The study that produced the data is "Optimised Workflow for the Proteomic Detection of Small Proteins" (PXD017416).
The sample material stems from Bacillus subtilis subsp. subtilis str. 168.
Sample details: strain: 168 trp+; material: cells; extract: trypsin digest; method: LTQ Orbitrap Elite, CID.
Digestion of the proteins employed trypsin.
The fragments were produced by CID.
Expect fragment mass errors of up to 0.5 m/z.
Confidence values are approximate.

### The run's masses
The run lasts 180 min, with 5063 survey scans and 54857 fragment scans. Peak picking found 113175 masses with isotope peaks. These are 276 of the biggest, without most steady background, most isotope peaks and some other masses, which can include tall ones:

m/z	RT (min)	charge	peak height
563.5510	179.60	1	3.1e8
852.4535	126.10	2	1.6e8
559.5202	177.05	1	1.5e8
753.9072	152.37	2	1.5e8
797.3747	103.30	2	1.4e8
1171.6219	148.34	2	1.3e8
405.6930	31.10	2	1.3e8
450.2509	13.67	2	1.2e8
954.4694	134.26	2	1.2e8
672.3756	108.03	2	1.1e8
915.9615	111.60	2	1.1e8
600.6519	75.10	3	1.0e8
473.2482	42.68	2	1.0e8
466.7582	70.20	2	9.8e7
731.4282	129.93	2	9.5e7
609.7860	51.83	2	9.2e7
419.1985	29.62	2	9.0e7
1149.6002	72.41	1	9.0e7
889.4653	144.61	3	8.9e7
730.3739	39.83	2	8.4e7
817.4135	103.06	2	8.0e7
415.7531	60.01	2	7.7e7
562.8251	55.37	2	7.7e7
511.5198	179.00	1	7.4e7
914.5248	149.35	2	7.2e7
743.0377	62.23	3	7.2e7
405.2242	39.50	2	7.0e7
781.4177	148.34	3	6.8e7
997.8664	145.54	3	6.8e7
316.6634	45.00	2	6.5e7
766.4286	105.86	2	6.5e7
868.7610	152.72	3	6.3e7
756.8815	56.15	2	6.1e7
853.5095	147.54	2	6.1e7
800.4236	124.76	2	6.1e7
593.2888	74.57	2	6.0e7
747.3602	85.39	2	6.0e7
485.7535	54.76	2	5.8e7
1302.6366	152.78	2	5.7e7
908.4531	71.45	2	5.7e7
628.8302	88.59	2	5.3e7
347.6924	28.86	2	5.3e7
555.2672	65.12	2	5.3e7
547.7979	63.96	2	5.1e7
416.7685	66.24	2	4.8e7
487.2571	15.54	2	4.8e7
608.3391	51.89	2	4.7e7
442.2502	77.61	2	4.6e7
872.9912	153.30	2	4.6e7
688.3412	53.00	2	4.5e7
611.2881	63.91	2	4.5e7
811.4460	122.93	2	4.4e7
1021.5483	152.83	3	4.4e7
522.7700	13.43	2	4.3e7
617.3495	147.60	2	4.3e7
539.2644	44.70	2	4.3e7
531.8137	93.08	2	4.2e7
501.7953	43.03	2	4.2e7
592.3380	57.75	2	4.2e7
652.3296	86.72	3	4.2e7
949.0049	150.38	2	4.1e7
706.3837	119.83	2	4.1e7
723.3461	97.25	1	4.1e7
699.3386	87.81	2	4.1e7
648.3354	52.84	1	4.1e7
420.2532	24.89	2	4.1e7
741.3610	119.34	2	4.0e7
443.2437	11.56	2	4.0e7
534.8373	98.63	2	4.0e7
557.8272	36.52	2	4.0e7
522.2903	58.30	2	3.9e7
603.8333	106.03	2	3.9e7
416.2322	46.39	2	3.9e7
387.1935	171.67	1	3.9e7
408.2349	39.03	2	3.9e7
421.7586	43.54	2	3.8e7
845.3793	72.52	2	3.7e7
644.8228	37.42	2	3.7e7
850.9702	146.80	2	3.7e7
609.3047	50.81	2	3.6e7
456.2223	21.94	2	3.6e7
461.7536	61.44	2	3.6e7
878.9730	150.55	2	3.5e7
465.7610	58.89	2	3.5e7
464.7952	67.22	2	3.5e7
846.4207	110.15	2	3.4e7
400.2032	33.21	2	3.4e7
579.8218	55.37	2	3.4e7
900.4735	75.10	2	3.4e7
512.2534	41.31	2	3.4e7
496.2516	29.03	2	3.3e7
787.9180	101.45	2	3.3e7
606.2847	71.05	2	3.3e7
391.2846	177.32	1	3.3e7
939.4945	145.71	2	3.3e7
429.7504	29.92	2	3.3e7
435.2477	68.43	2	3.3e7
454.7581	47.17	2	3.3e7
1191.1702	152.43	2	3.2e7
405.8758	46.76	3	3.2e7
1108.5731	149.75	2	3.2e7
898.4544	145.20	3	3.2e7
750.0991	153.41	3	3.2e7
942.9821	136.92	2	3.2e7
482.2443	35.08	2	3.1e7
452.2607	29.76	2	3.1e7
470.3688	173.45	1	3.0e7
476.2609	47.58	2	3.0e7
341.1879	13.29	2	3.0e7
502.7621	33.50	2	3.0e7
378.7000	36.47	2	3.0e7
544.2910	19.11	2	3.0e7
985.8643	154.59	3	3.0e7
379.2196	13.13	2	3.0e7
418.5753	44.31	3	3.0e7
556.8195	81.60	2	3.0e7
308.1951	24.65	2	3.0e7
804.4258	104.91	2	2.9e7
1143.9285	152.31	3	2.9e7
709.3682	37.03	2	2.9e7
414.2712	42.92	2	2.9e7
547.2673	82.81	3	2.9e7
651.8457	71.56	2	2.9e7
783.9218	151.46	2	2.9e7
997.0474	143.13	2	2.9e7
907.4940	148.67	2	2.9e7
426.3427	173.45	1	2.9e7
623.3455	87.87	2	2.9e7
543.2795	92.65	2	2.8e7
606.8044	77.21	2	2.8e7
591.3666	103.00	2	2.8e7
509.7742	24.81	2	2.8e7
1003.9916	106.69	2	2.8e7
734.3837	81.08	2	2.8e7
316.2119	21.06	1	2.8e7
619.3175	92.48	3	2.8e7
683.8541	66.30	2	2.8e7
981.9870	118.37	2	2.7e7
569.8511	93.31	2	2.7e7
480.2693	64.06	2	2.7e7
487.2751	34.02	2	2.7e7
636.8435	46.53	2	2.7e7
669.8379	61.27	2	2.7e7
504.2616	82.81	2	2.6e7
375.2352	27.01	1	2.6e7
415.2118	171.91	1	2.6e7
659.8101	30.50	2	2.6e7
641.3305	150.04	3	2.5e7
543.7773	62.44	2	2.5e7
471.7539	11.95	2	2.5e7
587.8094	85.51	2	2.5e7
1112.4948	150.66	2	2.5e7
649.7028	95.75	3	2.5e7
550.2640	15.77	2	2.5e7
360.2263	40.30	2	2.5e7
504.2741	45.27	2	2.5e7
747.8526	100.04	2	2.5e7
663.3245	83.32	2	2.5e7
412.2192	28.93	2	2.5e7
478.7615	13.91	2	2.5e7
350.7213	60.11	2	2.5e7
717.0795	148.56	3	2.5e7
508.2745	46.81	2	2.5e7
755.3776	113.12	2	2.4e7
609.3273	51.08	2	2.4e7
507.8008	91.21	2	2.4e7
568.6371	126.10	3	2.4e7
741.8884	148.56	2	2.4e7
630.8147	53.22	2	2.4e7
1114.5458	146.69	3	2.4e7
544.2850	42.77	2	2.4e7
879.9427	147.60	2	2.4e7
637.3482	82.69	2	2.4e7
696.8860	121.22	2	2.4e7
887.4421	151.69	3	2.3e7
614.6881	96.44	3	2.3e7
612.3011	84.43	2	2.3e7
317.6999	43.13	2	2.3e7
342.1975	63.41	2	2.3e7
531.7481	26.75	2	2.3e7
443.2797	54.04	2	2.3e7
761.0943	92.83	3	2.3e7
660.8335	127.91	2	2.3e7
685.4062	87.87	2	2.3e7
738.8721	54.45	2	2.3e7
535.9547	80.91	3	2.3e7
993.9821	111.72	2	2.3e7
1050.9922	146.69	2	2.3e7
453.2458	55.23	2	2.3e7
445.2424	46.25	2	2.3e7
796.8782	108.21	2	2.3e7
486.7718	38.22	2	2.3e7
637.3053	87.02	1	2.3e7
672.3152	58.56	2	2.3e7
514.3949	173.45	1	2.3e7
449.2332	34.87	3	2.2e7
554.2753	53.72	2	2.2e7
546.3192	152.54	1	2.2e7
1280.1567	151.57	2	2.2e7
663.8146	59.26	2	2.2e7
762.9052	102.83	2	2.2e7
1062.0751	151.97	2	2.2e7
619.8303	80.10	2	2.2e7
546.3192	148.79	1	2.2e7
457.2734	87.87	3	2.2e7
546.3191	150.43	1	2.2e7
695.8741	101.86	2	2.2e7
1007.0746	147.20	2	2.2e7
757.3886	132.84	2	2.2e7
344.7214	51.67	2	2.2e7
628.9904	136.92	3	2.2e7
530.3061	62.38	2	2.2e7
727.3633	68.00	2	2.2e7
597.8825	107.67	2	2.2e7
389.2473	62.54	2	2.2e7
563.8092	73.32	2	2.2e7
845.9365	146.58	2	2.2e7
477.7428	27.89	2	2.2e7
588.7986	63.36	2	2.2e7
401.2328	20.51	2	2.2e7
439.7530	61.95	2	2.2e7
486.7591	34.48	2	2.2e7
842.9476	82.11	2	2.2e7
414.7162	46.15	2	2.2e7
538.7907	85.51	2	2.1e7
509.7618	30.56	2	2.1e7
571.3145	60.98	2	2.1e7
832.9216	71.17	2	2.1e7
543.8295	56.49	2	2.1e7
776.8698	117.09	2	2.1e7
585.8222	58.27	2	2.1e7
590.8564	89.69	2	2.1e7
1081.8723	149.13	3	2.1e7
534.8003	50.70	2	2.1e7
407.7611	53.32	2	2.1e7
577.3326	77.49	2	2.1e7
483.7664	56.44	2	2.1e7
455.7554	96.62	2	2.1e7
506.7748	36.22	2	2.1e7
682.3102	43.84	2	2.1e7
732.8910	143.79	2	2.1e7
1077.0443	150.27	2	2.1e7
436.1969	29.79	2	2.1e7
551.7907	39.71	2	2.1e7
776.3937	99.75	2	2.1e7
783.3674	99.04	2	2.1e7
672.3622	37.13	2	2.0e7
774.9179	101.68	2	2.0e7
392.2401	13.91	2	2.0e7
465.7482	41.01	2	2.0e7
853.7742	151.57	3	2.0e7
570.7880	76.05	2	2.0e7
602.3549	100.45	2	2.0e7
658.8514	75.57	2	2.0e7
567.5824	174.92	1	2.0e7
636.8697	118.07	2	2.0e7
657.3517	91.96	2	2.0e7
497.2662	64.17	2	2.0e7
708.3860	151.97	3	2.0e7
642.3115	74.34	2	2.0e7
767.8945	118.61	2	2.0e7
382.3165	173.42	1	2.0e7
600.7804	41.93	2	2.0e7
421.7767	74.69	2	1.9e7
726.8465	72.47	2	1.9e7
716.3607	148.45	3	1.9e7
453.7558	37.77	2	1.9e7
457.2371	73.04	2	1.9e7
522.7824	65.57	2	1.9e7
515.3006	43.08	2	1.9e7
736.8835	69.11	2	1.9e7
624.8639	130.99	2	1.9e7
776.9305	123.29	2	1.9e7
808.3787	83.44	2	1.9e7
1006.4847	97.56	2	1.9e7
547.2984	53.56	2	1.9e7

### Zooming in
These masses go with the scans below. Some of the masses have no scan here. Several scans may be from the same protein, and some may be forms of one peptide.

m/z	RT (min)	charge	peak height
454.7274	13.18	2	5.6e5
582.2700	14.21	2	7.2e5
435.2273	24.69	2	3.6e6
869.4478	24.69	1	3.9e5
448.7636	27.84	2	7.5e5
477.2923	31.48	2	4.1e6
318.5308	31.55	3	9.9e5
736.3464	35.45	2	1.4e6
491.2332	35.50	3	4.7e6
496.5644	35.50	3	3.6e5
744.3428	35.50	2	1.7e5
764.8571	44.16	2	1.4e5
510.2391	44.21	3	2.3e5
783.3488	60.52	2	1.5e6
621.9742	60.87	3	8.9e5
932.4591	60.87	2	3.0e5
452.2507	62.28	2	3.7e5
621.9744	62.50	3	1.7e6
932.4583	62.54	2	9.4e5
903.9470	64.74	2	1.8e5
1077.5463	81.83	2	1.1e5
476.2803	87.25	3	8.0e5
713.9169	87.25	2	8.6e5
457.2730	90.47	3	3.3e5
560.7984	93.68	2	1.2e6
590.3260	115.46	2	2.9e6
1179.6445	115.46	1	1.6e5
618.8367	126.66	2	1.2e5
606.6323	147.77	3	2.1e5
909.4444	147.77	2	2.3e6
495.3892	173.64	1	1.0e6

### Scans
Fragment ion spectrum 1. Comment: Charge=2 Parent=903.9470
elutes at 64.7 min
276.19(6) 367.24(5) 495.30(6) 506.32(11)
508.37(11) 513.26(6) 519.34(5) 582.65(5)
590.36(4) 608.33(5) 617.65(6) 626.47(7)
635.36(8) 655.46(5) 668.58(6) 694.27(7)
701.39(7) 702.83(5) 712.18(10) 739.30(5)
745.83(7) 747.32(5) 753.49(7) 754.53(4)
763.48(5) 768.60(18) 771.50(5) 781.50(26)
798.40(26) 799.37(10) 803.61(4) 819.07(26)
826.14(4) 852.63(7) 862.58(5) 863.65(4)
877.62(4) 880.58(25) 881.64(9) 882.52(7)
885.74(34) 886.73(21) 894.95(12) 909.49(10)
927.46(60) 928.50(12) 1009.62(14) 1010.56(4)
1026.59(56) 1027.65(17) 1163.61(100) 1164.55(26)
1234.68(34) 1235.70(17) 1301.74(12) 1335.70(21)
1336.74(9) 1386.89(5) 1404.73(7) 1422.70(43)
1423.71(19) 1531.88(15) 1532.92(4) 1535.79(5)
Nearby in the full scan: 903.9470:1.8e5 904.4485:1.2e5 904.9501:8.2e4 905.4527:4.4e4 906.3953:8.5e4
Peak assignments: y2 = 276.19 | y4 = 506.32 | y5 = 635.36 | y6 = 798.40 | y7 = 927.46 | y8 = 1026.59 | y9 = 1163.61 | y10 = 1234.68 | y11 = 1335.70 | y11^2 = 668.58 | y12 = 1422.70 | y12^2 = 712.18 | y13 = 1535.79 | y13^2 = 768.60 | y14^2 = 819.07 | b8 = 781.50 | b9 = 880.58 | b10 = 1009.62 | b12 = 1301.74 | b14 = 1531.88 | y7-18 = 909.49 | y12-18 = 1404.73 | b4-18 = 367.24 | b7-18 = 626.47 | b8-18 = 763.48 | b9-18 = 862.58 | a8 = 753.49 | a9 = 852.63 | prec-18^2 = 894.95 | y6 13C = 799.37 | b9 13C = 881.64 | y7 13C = 928.50 | b10 13C = 1010.56 | y8 13C = 1027.65 | y9 13C = 1164.55 | y10 13C = 1235.70 | y11 13C = 1336.74 | y12 13C = 1423.71 | b14 13C = 1532.92
Best candidate: GITISTAHVEYETETR - 0.99

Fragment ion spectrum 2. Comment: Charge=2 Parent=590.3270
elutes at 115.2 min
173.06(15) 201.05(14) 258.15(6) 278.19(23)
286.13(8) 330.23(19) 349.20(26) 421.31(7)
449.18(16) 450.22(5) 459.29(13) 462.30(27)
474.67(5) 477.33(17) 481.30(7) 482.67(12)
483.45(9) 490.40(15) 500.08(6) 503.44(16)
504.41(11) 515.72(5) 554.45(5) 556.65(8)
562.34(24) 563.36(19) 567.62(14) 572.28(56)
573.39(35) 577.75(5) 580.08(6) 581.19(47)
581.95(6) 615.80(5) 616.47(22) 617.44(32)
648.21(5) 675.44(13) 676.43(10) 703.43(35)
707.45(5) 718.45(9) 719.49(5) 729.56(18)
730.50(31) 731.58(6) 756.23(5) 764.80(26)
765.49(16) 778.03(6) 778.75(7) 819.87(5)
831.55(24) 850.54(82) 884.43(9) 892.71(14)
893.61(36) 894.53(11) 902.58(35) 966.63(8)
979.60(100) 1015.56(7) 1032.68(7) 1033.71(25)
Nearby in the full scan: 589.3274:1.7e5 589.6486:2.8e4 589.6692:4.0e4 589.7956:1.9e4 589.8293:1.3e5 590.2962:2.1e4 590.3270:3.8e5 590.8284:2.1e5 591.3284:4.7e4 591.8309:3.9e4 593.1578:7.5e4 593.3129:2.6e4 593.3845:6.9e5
Peak assignments: y2 = 278.19 | y3 = 349.20 | y4 = 462.30 | y6 = 703.43 | y7 = 850.54 | y8 = 979.60 | y8^2 = 490.40 | b2 = 201.05 | b3 = 330.23 | b4 = 477.33 | b6 = 718.45 | b7 = 831.55 | b8 = 902.58 | b9 = 1033.71 | y8-18^2 = 481.30 | b4-18 = 459.29 | b5-18 = 572.28 | b9-18 = 1015.56 | a2 = 173.06 | a5 = 562.34 | prec-18^2 = 581.19 | b6 13C = 719.49
Best candidate: SLEFLQIAMK - 0.99

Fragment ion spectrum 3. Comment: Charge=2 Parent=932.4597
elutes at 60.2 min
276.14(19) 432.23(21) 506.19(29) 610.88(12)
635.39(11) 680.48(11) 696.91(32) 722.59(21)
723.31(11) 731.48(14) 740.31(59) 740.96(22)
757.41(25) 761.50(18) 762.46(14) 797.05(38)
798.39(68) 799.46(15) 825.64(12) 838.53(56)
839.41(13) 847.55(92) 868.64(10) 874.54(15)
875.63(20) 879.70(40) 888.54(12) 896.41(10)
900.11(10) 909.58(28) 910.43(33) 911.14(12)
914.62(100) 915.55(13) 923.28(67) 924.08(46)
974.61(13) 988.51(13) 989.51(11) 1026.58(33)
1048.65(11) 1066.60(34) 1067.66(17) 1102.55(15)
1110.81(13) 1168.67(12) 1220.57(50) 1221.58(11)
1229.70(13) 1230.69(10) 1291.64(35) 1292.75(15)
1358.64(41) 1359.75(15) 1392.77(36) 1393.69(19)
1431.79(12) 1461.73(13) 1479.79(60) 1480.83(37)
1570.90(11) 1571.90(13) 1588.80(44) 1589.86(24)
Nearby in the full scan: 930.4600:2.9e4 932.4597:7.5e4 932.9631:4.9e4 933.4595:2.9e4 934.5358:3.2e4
Against scan 1, this peptide measures about 57.03 Da heavier. Shared peaks include that scan's y2, y4, y5, y6 and y8. Shifted by that mass: that scan's b8 to 838.53, b10 to 1066.60, b12 to 1358.64, b14 to 1588.80, y9 to 1220.57.
Peak assignments: y2 = 276.14 | y4 = 506.19 | y5 = 635.39 | y6 = 798.39 | y8 = 1026.58 | y9 = 1220.57 | y9^2 = 610.88 | y10 = 1291.64 | y11 = 1392.77 | y11^2 = 696.91 | y12 = 1479.79 | y12^2 = 740.31 | y13^2 = 797.05 | y14^2 = 847.55 | b8 = 838.53 | b10 = 1066.60 | b11 = 1229.70 | b12 = 1358.64 | b14 = 1588.80 | y7-17 = 910.43 | y12-18 = 1461.73 | b10-18 = 1048.65 | a13 = 1431.79 | prec-18^2 = 923.28 | y6 13C = 799.46 | b8 13C = 839.41 | b10 13C = 1067.66 | y9 13C = 1221.58 | b11 13C = 1230.69 | y10 13C = 1292.75 | b12 13C = 1359.75 | y11 13C = 1393.69 | y12 13C = 1480.83 | b14 13C = 1589.86
Best candidate: GITISTAH[+57.0215]VEYETETR - 0.75; something else - 0.25

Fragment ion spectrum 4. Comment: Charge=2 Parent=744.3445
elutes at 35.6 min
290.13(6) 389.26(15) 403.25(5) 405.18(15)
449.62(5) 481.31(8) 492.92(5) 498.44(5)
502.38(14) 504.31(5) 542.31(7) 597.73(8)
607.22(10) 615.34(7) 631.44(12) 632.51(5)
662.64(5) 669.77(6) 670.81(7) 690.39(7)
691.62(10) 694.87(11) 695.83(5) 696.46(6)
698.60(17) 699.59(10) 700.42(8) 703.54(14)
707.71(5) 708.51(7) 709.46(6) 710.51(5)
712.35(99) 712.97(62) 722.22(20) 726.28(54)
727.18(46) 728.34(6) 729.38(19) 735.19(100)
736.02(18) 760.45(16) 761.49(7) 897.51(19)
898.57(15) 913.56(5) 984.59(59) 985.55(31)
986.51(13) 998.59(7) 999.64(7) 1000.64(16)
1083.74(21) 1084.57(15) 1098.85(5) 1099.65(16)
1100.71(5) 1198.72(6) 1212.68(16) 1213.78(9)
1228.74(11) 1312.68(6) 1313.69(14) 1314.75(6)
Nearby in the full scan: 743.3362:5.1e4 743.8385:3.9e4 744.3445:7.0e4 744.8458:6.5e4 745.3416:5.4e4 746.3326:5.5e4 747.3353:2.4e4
Peak assignments: y2 = 290.13 | y3 = 389.26 | y4 = 502.38 | y5 = 631.44 | y6 = 760.45 | y7 = 897.51 | y8 = 984.59 | y8^2 = 492.92 | y9 = 1083.74 | y9^2 = 542.31 | y10 = 1212.68 | y10^2 = 607.22 | y11^2 = 670.81 | b3 = 405.18 | b4 = 504.31 | b6 = 728.34 | b8 = 986.51 | b9 = 1099.65 | b10 = 1198.72 | b11 = 1313.69 | prec-18^2 = 735.19 | y5 13C = 632.51 | y6 13C = 761.49 | y8 13C = 985.55 | y9 13C = 1084.57 | b9 13C = 1100.71 | y10 13C = 1213.78 | b11 13C = 1314.75
Best candidate: M[+15.9949]QEVSHEEIVDR - 0.99

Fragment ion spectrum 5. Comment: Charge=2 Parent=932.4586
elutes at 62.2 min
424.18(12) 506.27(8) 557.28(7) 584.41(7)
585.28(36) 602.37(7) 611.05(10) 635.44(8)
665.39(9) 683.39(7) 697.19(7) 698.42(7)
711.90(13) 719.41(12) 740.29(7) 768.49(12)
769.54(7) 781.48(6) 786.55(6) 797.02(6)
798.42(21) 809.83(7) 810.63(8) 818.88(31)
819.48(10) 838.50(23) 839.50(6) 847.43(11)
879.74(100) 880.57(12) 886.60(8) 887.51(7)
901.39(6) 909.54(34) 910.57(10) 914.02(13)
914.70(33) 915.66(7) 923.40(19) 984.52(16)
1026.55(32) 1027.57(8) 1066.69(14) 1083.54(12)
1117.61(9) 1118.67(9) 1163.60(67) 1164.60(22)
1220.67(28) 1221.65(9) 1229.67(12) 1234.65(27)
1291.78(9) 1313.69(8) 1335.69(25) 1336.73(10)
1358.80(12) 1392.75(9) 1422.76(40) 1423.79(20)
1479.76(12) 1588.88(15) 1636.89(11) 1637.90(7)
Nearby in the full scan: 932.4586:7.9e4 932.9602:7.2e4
Peak assignments: nothing assigned
Best candidate: no reliable match

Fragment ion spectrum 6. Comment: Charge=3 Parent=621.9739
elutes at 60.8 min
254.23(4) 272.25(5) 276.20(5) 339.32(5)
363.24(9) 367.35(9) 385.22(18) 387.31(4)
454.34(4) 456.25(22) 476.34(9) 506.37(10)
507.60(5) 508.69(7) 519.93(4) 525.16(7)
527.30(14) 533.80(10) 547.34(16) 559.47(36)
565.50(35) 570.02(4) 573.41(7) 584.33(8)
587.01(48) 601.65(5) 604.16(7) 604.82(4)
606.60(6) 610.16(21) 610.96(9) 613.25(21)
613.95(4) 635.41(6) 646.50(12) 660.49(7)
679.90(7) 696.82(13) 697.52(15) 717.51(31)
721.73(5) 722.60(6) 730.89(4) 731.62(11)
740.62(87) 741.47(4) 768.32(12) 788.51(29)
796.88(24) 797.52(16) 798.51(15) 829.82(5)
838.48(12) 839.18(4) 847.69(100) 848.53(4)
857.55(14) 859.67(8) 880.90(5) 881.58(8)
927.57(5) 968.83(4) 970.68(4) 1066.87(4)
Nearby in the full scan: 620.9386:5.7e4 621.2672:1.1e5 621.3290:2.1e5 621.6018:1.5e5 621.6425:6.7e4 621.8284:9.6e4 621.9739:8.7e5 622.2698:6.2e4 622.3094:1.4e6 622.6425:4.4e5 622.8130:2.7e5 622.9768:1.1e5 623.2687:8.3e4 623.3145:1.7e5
Relative to scan 1, this peptide measures about 57.02 Da heavier. Recurring here: scan 1's y2, y4, y5 and y7. Shifted by that mass, divided by the ion's charge: that scan's b8 to 838.48, y11^2 to 696.82, y12^2 to 740.62, y13^2 to 796.88, y14^2 to 847.69.
Peak assignments: y2 = 276.20 | y4 = 506.37 | y5 = 635.41 | y7 = 927.57 | y10^2 = 646.50 | y11^2 = 696.82 | y12^2 = 740.62 | y13^2 = 796.88 | y14^2 = 847.69 | y14^3 = 565.50 | b3 = 272.25 | b4 = 385.22 | b6 = 573.41 | b8 = 838.48 | b10^2 = 533.80 | b12^2 = 679.90 | y3-18 = 387.31 | y12-18^2 = 731.62 | b4-18 = 367.35 | b5-18 = 454.34
Best candidate: GITISTAH[+57.0215]VEYETETR - 0.70; something else - 0.30

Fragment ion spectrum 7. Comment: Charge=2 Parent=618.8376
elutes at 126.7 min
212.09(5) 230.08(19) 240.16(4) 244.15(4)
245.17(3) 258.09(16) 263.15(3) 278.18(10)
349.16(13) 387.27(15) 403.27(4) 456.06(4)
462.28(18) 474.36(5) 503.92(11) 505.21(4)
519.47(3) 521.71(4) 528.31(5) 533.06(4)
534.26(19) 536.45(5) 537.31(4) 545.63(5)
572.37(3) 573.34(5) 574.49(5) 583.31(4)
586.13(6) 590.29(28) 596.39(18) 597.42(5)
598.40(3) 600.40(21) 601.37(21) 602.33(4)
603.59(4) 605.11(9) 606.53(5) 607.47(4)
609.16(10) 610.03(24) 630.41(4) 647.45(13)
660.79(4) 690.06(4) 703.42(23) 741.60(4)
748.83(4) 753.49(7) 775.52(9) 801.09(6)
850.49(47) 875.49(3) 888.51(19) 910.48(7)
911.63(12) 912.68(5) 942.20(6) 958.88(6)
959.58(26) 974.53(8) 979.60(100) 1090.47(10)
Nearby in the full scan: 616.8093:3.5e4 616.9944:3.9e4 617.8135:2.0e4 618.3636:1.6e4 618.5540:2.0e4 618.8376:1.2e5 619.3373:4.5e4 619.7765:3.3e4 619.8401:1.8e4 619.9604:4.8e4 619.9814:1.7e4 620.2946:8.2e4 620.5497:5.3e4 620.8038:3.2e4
Against scan 2, the neutral mass is about 57.02 Da heavier. Shared peaks include scan 2's y2, y3, y4, y6, y7 and y8. Moved by the same mass: scan 2's b2 to 258.09, b3 to 387.27, b4 to 534.26, b6 to 775.52, b7 to 888.51.
Peak assignments: y2 = 278.18 | y3 = 349.16 | y4 = 462.28 | y5 = 590.29 | y6 = 703.42 | y7 = 850.49 | y8 = 979.60 | b2 = 258.09 | b3 = 387.27 | b4 = 534.26 | b5 = 647.45 | b6 = 775.52 | b7 = 888.51 | b8 = 959.58 | b9 = 1090.47 | y5-18 = 572.37 | y5-17 = 573.34 | b2-18 = 240.16 | a2 = 230.08 | prec-18^2 = 610.03
Best candidate: [+57.0215]-SLEFLQIAMK - 0.70; something else - 0.30

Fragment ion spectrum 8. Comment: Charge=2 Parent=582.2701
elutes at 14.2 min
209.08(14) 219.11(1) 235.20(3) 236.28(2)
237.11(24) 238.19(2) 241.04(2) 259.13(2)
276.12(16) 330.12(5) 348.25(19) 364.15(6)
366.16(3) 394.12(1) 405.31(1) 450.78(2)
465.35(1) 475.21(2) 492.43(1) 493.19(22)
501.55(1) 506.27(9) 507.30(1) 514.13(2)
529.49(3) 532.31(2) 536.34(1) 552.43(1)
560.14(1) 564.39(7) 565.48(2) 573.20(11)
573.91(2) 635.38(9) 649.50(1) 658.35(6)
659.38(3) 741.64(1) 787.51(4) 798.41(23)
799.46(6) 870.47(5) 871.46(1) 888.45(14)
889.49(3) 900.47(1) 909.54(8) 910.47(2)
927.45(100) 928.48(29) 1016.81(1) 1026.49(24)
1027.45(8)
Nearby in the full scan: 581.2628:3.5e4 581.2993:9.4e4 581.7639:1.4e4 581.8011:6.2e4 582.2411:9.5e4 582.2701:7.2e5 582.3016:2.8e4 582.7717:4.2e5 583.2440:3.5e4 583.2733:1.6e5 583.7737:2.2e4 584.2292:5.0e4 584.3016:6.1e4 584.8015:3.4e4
Compared with scan 1, the neutral mass is about 643.35 Da lighter. Shared peaks include that scan's y2, y4, y5, y6, y7 and y8. Shifted by that mass: scan 1's b9 to 237.11 (b2 here), b10 to 366.16 (b3 here), b12 to 658.35 (b5 here), b14 to 888.45 (b7 here).
Peak assignments: y2 = 276.12 | y4 = 506.27 | y5 = 635.38 | y6 = 798.41 | y7 = 927.45 | y8 = 1026.49 | b2 = 237.11 | b3 = 366.16 | b5 = 658.35 | b7 = 888.45 | y2-17 = 259.13 | y7-18 = 909.54 | b3-18 = 348.25 | b7-18 = 870.47 | a2 = 209.08 | prec-18^2 = 573.20 | y4 13C = 507.30 | b5 13C = 659.38 | y6 13C = 799.46 | b7-18 13C = 871.46 | b7 13C = 889.49 | y7 13C = 928.48 | y8 13C = 1027.45
Best candidate: HVEYETETR - 0.99

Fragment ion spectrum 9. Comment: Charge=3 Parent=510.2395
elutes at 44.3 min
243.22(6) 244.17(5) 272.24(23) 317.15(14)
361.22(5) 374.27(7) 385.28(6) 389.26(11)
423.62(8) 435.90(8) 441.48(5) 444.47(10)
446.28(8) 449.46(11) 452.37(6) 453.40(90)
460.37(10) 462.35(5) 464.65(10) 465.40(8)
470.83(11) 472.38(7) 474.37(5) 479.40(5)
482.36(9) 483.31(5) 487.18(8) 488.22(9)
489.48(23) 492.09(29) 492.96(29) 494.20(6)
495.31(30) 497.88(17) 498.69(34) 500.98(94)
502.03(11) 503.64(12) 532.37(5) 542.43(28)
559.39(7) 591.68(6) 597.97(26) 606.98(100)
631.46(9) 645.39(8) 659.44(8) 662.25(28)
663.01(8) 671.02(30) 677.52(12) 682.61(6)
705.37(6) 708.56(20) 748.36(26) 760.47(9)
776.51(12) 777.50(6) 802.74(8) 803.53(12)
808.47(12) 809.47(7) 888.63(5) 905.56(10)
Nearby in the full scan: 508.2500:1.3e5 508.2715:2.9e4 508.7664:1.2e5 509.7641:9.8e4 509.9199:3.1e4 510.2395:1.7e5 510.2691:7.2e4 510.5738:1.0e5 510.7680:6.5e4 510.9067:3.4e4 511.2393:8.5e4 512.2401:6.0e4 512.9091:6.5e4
Relative to scan 4, the neutral mass is about 41.02 Da heavier. Recurring here: scan 4's y3, y5, y6, y9^2, y10^2 and y11^2. Shifted by that mass: that scan's b3 to 446.28.
Peak assignments: y3 = 389.26 | y5 = 631.46 | y6 = 760.47 | y7^2 = 449.46 | y9^2 = 542.43 | y10^2 = 606.98 | y11^2 = 671.02 | b2 = 317.15 | b3 = 446.28 | b6^2 = 385.28 | y2-18 = 272.24
Best candidate: [+57.0215]-MQEVSHEEIVDR - 0.80; M[+57.0215]QEVSHEEIVDR - 0.10

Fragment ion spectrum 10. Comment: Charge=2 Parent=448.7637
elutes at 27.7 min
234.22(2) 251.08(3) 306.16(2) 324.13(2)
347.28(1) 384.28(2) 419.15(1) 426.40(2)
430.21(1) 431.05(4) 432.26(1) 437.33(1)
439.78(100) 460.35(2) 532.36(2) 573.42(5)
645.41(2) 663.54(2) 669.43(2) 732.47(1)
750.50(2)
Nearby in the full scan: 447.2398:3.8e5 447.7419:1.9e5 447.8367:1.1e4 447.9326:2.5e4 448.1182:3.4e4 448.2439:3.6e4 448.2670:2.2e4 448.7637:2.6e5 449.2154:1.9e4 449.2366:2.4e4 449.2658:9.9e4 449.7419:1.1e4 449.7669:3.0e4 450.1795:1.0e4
Peak assignments: y2 = 234.22 | y3 = 347.28 | y4 = 460.35 | y5 = 573.42 | y6^2 = 384.28 | b2 = 324.13 | b2-18 = 306.16 | b4-18 = 532.36 | b6-18 = 732.47 | prec-18^2 = 439.78
Best candidate: EH[+57.0215]ILLSK - 0.60; [+57.0215]-EHILLSK - 0.10; something else - 0.30

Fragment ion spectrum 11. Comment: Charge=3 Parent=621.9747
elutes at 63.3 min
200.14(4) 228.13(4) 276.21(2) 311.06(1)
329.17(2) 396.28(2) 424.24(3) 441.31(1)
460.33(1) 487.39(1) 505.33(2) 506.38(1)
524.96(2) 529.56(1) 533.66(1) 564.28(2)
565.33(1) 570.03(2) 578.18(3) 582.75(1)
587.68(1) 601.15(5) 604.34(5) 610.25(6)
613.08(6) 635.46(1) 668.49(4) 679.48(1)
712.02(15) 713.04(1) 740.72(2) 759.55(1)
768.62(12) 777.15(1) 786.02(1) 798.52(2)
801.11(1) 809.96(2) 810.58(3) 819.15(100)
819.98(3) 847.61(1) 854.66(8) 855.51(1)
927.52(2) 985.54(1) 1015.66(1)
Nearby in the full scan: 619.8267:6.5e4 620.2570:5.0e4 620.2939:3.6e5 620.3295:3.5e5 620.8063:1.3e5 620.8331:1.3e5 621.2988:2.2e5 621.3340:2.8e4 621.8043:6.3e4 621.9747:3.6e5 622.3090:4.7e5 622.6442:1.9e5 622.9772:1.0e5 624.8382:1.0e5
Compared with scan 1, this peptide measures about 57.02 Da heavier. Recurring here: scan 1's y6, y7, y11^2, y12^2, y13^2 and y14^2.
Peak assignments: y6 = 798.52 | y7 = 927.52 | y11^2 = 668.49 | y12^2 = 712.02 | y13^2 = 768.62 | y14^2 = 819.15 | b2 = 228.13 | b4-18 = 424.24 | a2 = 200.14
Best candidate: [+57.0215]-GITISTAHVEYETETR - 0.70; something else - 0.30

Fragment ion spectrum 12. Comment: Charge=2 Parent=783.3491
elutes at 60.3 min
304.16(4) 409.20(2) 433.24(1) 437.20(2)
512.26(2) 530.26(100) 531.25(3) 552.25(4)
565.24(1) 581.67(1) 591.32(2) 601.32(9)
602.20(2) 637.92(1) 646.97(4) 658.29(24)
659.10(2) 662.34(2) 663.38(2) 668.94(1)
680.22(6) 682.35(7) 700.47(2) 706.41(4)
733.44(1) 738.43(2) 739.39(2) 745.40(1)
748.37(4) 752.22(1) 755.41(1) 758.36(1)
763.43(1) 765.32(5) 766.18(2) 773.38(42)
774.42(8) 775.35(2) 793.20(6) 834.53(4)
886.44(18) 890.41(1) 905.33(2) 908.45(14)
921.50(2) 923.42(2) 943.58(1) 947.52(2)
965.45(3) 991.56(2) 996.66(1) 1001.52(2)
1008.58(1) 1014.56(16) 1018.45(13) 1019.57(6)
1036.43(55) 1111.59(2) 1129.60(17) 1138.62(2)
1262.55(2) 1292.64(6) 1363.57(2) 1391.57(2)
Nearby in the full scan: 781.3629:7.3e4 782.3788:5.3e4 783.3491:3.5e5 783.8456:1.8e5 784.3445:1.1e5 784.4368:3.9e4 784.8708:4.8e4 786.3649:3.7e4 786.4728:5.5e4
Peak assignments: y2 = 304.16 | y3 = 433.24 | y4 = 530.26 | y5 = 601.32 | y6 = 658.29 | y7 = 773.38 | y8 = 886.44 | y9 = 1014.56 | y10 = 1129.60 | y11 = 1292.64 | y11^2 = 646.97 | y12^2 = 682.35 | b4 = 437.20 | b5 = 552.25 | b6 = 680.22 | b8 = 908.45 | b9 = 965.45 | b10 = 1036.43 | b12 = 1262.55 | b13 = 1391.57 | b6-18 = 662.34 | b10-18 = 1018.45 | a7 = 765.32 | y4 13C = 531.25 | y5 13C = 602.20 | y6 13C = 659.10
Best candidate: AMAYDQIDGAPEER - 0.99

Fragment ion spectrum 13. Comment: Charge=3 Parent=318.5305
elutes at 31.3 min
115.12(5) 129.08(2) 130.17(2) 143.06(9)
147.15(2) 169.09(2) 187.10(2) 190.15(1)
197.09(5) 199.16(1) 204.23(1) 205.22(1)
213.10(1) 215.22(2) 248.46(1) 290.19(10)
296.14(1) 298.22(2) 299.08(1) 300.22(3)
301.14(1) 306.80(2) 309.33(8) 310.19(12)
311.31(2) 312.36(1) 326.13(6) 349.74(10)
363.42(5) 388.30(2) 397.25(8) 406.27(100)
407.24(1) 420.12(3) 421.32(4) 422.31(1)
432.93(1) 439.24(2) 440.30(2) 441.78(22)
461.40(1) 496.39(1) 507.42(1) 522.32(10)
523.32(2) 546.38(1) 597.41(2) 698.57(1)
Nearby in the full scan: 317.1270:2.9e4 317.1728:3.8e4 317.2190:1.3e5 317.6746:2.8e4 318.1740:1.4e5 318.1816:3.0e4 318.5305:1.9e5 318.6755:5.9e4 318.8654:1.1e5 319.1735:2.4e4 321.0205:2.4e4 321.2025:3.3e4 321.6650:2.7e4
Peak assignments: y1 = 147.15 | y3 = 397.25 | y5 = 597.41 | y6^2 = 349.74 | y7^2 = 406.27 | y8^2 = 441.78 | b2 = 143.06 | y1-18 = 129.08 | y5-18^2 = 290.19 | a2 = 115.12
Best candidate: AAITTVLHK - 0.99

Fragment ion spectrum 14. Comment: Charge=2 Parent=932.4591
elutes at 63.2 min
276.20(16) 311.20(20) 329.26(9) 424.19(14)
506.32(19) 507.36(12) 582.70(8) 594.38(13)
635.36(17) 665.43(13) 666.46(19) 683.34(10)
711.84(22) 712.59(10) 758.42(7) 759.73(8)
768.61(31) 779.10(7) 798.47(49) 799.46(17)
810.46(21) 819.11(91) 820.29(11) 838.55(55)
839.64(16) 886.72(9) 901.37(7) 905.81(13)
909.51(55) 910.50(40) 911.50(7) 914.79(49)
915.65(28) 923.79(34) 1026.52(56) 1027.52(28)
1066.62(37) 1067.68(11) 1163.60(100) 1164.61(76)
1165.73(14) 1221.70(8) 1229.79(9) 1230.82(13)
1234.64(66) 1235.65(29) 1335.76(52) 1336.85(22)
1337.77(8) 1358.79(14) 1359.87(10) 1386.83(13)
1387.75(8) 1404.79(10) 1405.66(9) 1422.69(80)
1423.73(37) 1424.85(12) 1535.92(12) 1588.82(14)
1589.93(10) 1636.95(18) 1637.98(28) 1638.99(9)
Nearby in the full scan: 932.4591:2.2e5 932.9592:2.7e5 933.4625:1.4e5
Against scan 1, this peptide measures about 57.02 Da heavier. Shared peaks include scan 1's y9, y10, y11, y12, y12^2, y13, y13^2 and y14^2. Moved by the same mass: scan 1's b8 to 838.55, b10 to 1066.62, b12 to 1358.79, b14 to 1588.82.
Peak assignments: y2 = 276.20 | y4 = 506.32 | y5 = 635.36 | y6 = 798.47 | y8 = 1026.52 | y9 = 1163.60 | y10 = 1234.64 | y11 = 1335.76 | y12 = 1422.69 | y12^2 = 711.84 | y13 = 1535.92 | y13^2 = 768.61 | y14 = 1636.95 | y14^2 = 819.11 | b3 = 329.26 | b8 = 838.55 | b10 = 1066.62 | b11 = 1229.79 | b12 = 1358.79 | b14 = 1588.82 | y12-18 = 1404.79 | b3-18 = 311.20 | b7-18 = 683.34 | prec-18^2 = 923.79 | y6 13C = 799.46 | b8 13C = 839.64 | y8 13C = 1027.52 | b10 13C = 1067.68 | y9 13C = 1164.61 | y10 13C = 1235.65 | y11 13C = 1336.85 | b12 13C = 1359.87 | y12 13C = 1423.73 | b14 13C = 1589.93
Best candidate: [+57.0215]-GITISTAHVEYETETR - 0.70; something else - 0.30

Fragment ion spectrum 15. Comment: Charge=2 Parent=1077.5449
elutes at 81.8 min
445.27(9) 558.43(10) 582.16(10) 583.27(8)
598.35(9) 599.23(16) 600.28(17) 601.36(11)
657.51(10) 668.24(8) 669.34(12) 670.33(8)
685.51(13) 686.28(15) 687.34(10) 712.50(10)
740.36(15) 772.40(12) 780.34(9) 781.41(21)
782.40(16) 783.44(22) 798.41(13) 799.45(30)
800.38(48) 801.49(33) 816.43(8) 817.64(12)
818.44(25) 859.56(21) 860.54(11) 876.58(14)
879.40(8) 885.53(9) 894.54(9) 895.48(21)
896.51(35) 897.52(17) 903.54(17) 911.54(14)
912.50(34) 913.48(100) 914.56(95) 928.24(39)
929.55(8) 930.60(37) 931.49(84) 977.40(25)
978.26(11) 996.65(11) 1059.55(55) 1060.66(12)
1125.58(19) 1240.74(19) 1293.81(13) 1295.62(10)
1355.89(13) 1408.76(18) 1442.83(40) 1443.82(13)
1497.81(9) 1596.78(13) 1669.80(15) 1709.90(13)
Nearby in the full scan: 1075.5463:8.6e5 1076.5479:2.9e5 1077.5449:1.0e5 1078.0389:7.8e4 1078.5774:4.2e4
Peak assignments: y4 = 445.27 | y5 = 558.43 | y6 = 657.51 | y7 = 772.40 | y8 = 859.56 | y9 = 996.65 | y10 = 1125.58 | y11 = 1240.74 | y12 = 1355.89 | y13 = 1442.83 | y15 = 1669.80 | y17^2 = 928.24 | b6 = 599.23 | b7 = 712.50 | b8 = 799.45 | b12 = 1295.62 | b14 = 1497.81 | b15 = 1596.78 | b16 = 1709.90 | b8-18 = 781.41 | b9-18 = 896.51 | y8 13C = 860.54 | y13 13C = 1443.82
Best candidate: VTVGQNLSDDEHSDVLGQLK - 0.90

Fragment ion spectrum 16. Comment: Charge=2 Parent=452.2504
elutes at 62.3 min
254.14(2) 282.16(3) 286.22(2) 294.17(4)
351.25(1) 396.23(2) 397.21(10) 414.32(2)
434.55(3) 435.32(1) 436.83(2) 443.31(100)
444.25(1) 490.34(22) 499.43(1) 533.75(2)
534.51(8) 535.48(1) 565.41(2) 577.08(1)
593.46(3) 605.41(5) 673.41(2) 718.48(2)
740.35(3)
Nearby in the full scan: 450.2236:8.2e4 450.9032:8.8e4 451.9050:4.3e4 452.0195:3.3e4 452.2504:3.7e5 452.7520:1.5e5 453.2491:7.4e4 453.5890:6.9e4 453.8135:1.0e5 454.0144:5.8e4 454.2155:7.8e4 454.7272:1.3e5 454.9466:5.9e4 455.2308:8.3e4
Peak assignments: y2 = 294.17 | y4 = 490.34 | y5 = 605.41 | b3-17 = 282.16 | b4-17 = 397.21 | b6-17 = 593.46 | b7-17 = 740.35 | prec-18^2 = 443.31
Best candidate: QGLDPVFK - 0.99

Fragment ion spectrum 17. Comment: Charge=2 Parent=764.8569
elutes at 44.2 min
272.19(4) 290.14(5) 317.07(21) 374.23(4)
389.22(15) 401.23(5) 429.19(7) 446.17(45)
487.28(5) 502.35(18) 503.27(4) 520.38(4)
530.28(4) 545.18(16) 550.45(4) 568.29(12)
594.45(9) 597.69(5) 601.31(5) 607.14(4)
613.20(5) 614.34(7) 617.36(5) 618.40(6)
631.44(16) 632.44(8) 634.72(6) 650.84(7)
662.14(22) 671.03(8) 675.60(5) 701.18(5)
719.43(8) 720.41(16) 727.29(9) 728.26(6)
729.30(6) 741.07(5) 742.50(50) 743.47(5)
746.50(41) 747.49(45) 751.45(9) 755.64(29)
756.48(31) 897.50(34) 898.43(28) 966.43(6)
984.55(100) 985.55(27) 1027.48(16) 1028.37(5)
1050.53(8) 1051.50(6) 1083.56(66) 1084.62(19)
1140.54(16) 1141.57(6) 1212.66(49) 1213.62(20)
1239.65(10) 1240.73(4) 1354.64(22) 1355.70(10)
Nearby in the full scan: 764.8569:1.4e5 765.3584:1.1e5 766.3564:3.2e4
Compared with scan 4, the neutral mass is about 41.02 Da heavier. The peaks in common include scan 4's y3, y4, y5, y7, y8, y9, y10 and y11^2. Shifted by that mass: that scan's b3 to 446.17, b4 to 545.18, b8 to 1027.48, b9 to 1140.54, b10 to 1239.65.
Peak assignments: y2 = 290.14 | y3 = 389.22 | y4 = 502.35 | y5 = 631.44 | y7 = 897.50 | y8 = 984.55 | y9 = 1083.56 | y10 = 1212.66 | y11^2 = 671.03 | b2 = 317.07 | b3 = 446.17 | b4 = 545.18 | b7 = 898.43 | b8 = 1027.48 | b9 = 1140.54 | b10 = 1239.65 | b11 = 1354.64 | y2-18 = 272.19 | y8-18 = 966.43 | b3-17 = 429.19 | b6-18 = 751.45 | y4 13C = 503.27 | y8 13C = 985.55 | b8 13C = 1028.37 | y9 13C = 1084.62 | b9 13C = 1141.57 | y10 13C = 1213.62 | b10 13C = 1240.73 | b11 13C = 1355.70
Best candidate: [+57.0215]-MQEVSHEEIVDR - 0.85; something else - 0.15

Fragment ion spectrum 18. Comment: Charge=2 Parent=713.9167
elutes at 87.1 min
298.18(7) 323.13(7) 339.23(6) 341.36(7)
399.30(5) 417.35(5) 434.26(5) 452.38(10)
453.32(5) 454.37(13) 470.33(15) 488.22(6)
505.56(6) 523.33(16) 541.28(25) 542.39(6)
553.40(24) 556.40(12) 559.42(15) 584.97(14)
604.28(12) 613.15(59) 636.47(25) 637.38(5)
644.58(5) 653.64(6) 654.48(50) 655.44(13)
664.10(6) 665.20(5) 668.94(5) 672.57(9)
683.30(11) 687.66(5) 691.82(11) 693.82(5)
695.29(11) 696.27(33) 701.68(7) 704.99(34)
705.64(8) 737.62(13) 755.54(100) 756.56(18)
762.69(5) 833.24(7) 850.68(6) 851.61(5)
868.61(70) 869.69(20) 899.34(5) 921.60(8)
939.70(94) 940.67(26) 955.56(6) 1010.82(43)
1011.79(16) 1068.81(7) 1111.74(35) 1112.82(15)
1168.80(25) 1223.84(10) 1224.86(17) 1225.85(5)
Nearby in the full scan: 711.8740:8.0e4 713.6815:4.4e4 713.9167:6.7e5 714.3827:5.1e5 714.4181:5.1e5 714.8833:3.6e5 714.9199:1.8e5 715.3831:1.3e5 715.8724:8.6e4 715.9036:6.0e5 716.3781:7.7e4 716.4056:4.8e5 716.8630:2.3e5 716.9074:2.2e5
Peak assignments: y2 = 341.36 | y3 = 454.37 | y4 = 553.40 | y5 = 654.48 | y6 = 755.54 | y7 = 868.61 | y8 = 939.70 | y9 = 1010.82 | y10 = 1111.74 | y10^2 = 556.40 | y11 = 1224.86 | y11^2 = 613.15 | b4 = 417.35 | b5 = 488.22 | b6 = 559.42 | b7 = 672.57 | y5-18 = 636.47 | y7-18 = 850.68 | y8-18 = 921.60 | b3-18 = 298.18 | b4-18 = 399.30 | b5-18 = 470.33 | b10-18 = 955.56 | b11-18 = 1068.81 | a7 = 644.58 | prec-18^2 = 704.99 | y5 13C = 655.44 | y6 13C = 756.56 | y7 13C = 869.69 | y8 13C = 940.67 | y9 13C = 1011.79 | y10 13C = 1112.82 | y11 13C = 1225.85
Best candidate: TTLTAAITTVLH[+57.0215]K - 0.70; TTLTAAITTVLHK[+57.0215] - 0.05; something else - 0.25

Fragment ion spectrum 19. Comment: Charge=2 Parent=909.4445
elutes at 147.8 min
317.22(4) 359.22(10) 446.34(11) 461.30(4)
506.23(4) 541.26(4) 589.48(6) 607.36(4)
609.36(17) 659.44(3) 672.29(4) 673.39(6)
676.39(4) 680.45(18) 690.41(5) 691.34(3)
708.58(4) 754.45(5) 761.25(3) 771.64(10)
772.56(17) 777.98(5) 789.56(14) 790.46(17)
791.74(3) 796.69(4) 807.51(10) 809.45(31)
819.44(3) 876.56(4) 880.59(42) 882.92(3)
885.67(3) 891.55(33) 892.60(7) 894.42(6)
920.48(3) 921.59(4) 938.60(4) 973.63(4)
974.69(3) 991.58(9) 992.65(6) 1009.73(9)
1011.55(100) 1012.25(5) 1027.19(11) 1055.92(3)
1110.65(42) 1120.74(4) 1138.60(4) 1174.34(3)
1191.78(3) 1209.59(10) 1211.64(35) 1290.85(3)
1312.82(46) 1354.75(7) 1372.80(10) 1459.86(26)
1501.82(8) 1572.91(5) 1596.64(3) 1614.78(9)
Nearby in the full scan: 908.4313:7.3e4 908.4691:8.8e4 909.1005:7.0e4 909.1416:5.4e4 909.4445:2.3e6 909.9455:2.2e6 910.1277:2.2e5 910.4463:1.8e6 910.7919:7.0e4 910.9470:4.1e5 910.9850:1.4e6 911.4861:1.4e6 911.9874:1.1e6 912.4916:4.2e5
Peak assignments: y3 = 317.22 | y4 = 446.34 | y5 = 609.36 | y6 = 680.45 | y7 = 809.45 | y8 = 880.59 | y9 = 1011.55 | y10 = 1110.65 | y11 = 1211.64 | y12 = 1312.82 | y13 = 1459.86 | y14 = 1572.91 | b3 = 359.22 | b5 = 607.36 | b7 = 807.51 | b8 = 938.60 | b9 = 1009.73 | b10 = 1138.60 | b11 = 1209.59 | b12 = 1372.80 | b13 = 1501.82 | b14 = 1614.78 | y14-18^2 = 777.98 | b5-18 = 589.48 | b6-18 = 690.41 | b7-18 = 789.56 | b7-17 = 790.46 | b8-18 = 920.48 | b8-17 = 921.59 | b9-18 = 991.58 | b10-18 = 1120.74 | b11-18 = 1191.78 | b12-18 = 1354.75
Best candidate: MNLFTTVMAEAYELGK - 0.99

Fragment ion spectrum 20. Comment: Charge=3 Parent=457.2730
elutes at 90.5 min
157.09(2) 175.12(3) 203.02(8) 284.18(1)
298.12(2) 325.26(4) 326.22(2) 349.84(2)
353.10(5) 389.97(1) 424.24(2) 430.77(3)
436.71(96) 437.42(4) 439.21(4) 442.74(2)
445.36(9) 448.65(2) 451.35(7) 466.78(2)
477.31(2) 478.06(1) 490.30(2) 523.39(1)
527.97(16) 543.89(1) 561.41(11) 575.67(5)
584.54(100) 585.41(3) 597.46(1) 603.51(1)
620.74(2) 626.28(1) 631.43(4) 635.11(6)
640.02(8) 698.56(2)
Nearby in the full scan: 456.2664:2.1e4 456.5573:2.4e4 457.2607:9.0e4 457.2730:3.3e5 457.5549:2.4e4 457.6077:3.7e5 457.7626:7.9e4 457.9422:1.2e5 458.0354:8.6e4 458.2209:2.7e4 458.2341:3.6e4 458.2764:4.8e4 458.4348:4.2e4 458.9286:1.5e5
Peak assignments: y9^2 = 477.31 | y10^2 = 527.97 | y11^2 = 584.54 | y12^2 = 635.11 | b2 = 203.02 | b3-18 = 298.12 | a2 = 175.12 | prec-18^3 = 451.35
Best candidate: TTLTAAITTVLHK - 0.99

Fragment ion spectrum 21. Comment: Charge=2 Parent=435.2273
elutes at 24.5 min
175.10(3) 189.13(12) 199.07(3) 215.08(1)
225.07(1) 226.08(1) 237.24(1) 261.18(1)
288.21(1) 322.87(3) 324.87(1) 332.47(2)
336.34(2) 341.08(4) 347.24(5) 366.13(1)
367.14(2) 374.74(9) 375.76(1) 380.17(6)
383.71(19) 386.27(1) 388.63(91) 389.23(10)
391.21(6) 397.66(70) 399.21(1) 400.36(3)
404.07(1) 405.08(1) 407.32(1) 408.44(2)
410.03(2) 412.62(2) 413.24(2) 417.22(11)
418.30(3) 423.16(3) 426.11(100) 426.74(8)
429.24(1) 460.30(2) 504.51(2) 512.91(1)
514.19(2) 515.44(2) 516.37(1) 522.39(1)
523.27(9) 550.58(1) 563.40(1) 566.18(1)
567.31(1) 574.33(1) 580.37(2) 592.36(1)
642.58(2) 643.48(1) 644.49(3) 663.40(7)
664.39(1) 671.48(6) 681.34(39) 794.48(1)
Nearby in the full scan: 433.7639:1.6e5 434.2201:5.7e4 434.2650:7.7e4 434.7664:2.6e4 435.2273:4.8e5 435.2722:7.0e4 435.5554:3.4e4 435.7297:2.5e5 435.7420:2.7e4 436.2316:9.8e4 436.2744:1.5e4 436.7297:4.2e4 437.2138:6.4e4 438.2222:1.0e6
Peak assignments: y2 = 189.13 | y4 = 347.24 | b4 = 410.03 | b5 = 523.27 | b7 = 681.34 | b8^2 = 397.66 | b7-18 = 663.40 | prec-18^2 = 426.11
Best candidate: SHANIGTIG - 0.99

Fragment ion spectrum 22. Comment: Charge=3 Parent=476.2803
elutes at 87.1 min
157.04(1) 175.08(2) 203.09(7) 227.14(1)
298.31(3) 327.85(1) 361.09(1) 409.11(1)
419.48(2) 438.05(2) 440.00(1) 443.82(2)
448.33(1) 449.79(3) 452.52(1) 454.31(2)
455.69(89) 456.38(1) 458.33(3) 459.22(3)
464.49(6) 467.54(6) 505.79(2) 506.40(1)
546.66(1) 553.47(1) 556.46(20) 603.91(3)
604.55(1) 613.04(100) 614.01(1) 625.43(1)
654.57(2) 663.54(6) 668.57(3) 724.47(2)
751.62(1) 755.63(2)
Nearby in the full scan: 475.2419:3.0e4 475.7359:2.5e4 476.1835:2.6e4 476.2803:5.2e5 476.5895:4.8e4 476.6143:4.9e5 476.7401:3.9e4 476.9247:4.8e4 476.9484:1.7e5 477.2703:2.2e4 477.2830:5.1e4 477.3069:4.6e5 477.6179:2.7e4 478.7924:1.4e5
Compared with scan 20, the neutral mass is about 57.02 Da heavier. The peaks in common include scan 20's b2. Shifted by that mass, divided by the ion's charge: that scan's y9^2 to 505.79, y10^2 to 556.46, y11^2 to 613.04, y12^2 to 663.54.
Peak assignments: y3 = 454.31 | y9^2 = 505.79 | y10^2 = 556.46 | y11^2 = 613.04 | y12^2 = 663.54 | b2 = 203.09 | b9^2 = 438.05 | y11-18^2 = 603.91 | b3-18 = 298.31 | a2 = 175.08
Best candidate: TTLTAAITTVLH[+57.0215]K - 0.70; something else - 0.30

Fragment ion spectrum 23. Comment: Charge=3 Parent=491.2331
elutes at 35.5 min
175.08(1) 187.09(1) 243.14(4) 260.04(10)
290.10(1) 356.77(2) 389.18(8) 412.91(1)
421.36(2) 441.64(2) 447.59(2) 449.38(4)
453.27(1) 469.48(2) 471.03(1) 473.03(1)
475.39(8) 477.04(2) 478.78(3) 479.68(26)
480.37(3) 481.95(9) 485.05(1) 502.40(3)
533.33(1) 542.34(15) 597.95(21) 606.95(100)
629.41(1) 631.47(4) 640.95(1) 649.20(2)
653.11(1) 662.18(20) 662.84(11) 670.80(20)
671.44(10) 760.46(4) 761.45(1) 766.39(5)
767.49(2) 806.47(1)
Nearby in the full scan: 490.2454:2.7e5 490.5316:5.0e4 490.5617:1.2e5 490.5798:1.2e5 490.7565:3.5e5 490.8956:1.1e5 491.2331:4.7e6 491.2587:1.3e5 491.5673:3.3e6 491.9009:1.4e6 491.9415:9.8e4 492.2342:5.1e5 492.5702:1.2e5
Relative to scan 17, this peptide measures about 57.02 Da lighter. The peaks in common include scan 17's y4, y5 and y11^2. Shifted by that mass: scan 17's b2 to 260.04.
Peak assignments: y4 = 502.40 | y5 = 631.47 | y6 = 760.46 | y7^2 = 449.38 | y10^2 = 606.95 | y11^2 = 670.80 | b2 = 260.04 | y10-18^2 = 597.95 | b2-17 = 243.14 | y3 or b3 = 389.18 | y9^2 or b9^2 = 542.34 | y11-18^2 or y11-17^2 = 662.18 | y6 13C = 761.45
Best candidate: MQEVSHEEIVDR - 0.99

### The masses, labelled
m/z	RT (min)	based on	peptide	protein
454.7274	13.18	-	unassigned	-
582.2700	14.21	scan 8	HVEYETETR	tuf
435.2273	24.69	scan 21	SHANIGTIG	tuf
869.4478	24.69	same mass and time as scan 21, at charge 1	SHANIGTIG	tuf
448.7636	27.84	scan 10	EH[+57.0215]ILLSK (uncertain)	tuf, if the peptide is right
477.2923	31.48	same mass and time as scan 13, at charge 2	AAITTVLHK	tuf
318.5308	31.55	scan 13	AAITTVLHK	tuf
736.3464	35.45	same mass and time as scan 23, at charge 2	MQEVSHEEIVDR	yjcG
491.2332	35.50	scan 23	MQEVSHEEIVDR	yjcG
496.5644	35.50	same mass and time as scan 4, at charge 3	M[+15.9949]QEVSHEEIVDR	yjcG
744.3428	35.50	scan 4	M[+15.9949]QEVSHEEIVDR	yjcG
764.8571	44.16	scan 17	[+57.0215]-MQEVSHEEIVDR	yjcG
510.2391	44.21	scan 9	[+57.0215]-MQEVSHEEIVDR (site uncertain)	yjcG
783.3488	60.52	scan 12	AMAYDQIDGAPEER	tuf
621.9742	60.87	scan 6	GITISTAH[+57.0215]VEYETETR (uncertain)	tuf, if the peptide is right
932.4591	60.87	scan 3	GITISTAH[+57.0215]VEYETETR (uncertain)	tuf, if the peptide is right
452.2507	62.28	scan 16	QGLDPVFK	alsT
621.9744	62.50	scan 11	[+57.0215]-GITISTAHVEYETETR (uncertain)	tuf, if the peptide is right
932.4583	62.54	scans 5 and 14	[+57.0215]-GITISTAHVEYETETR (uncertain)	tuf, if the peptide is right
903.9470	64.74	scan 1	GITISTAHVEYETETR	tuf
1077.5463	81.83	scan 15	VTVGQNLSDDEHSDVLGQLK	yjcG
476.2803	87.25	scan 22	TTLTAAITTVLH[+57.0215]K (uncertain)	tuf, if the peptide is right
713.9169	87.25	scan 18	TTLTAAITTVLH[+57.0215]K (uncertain)	tuf, if the peptide is right
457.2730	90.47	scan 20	TTLTAAITTVLHK	tuf
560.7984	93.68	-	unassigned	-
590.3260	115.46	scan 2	SLEFLQIAMK	comZ
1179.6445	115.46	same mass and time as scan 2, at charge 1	SLEFLQIAMK	comZ
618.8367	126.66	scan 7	[+57.0215]-SLEFLQIAMK (uncertain)	comZ, if the peptide is right
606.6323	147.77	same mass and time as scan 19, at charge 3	MNLFTTVMAEAYELGK	comZ
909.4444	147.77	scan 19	MNLFTTVMAEAYELGK	comZ
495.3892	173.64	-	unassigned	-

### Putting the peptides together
- Scans 1, 8, 12, 13, 20 and 21: 6 peptides of Elongation factor Tu (tuf, P33166). These scans cover residues 11-19, 26-38, 45-58 and 61-76 of its 396 residues. Scans 3, 6, 10, 11, 14, 18 and 22 may belong here too.
- Scans 2 and 19: 2 peptides of ComG operon repressor (comZ, O32437). These scans cover residues 6-15 and 40-55 of its 63 residues. Scan 7 may belong here too.
- Scans 4, 9, 15, 17 and 23: 2 peptides of Putative phosphoesterase YjcG (yjcG, O31629). These scans cover residues 116-147 of its 171 residues.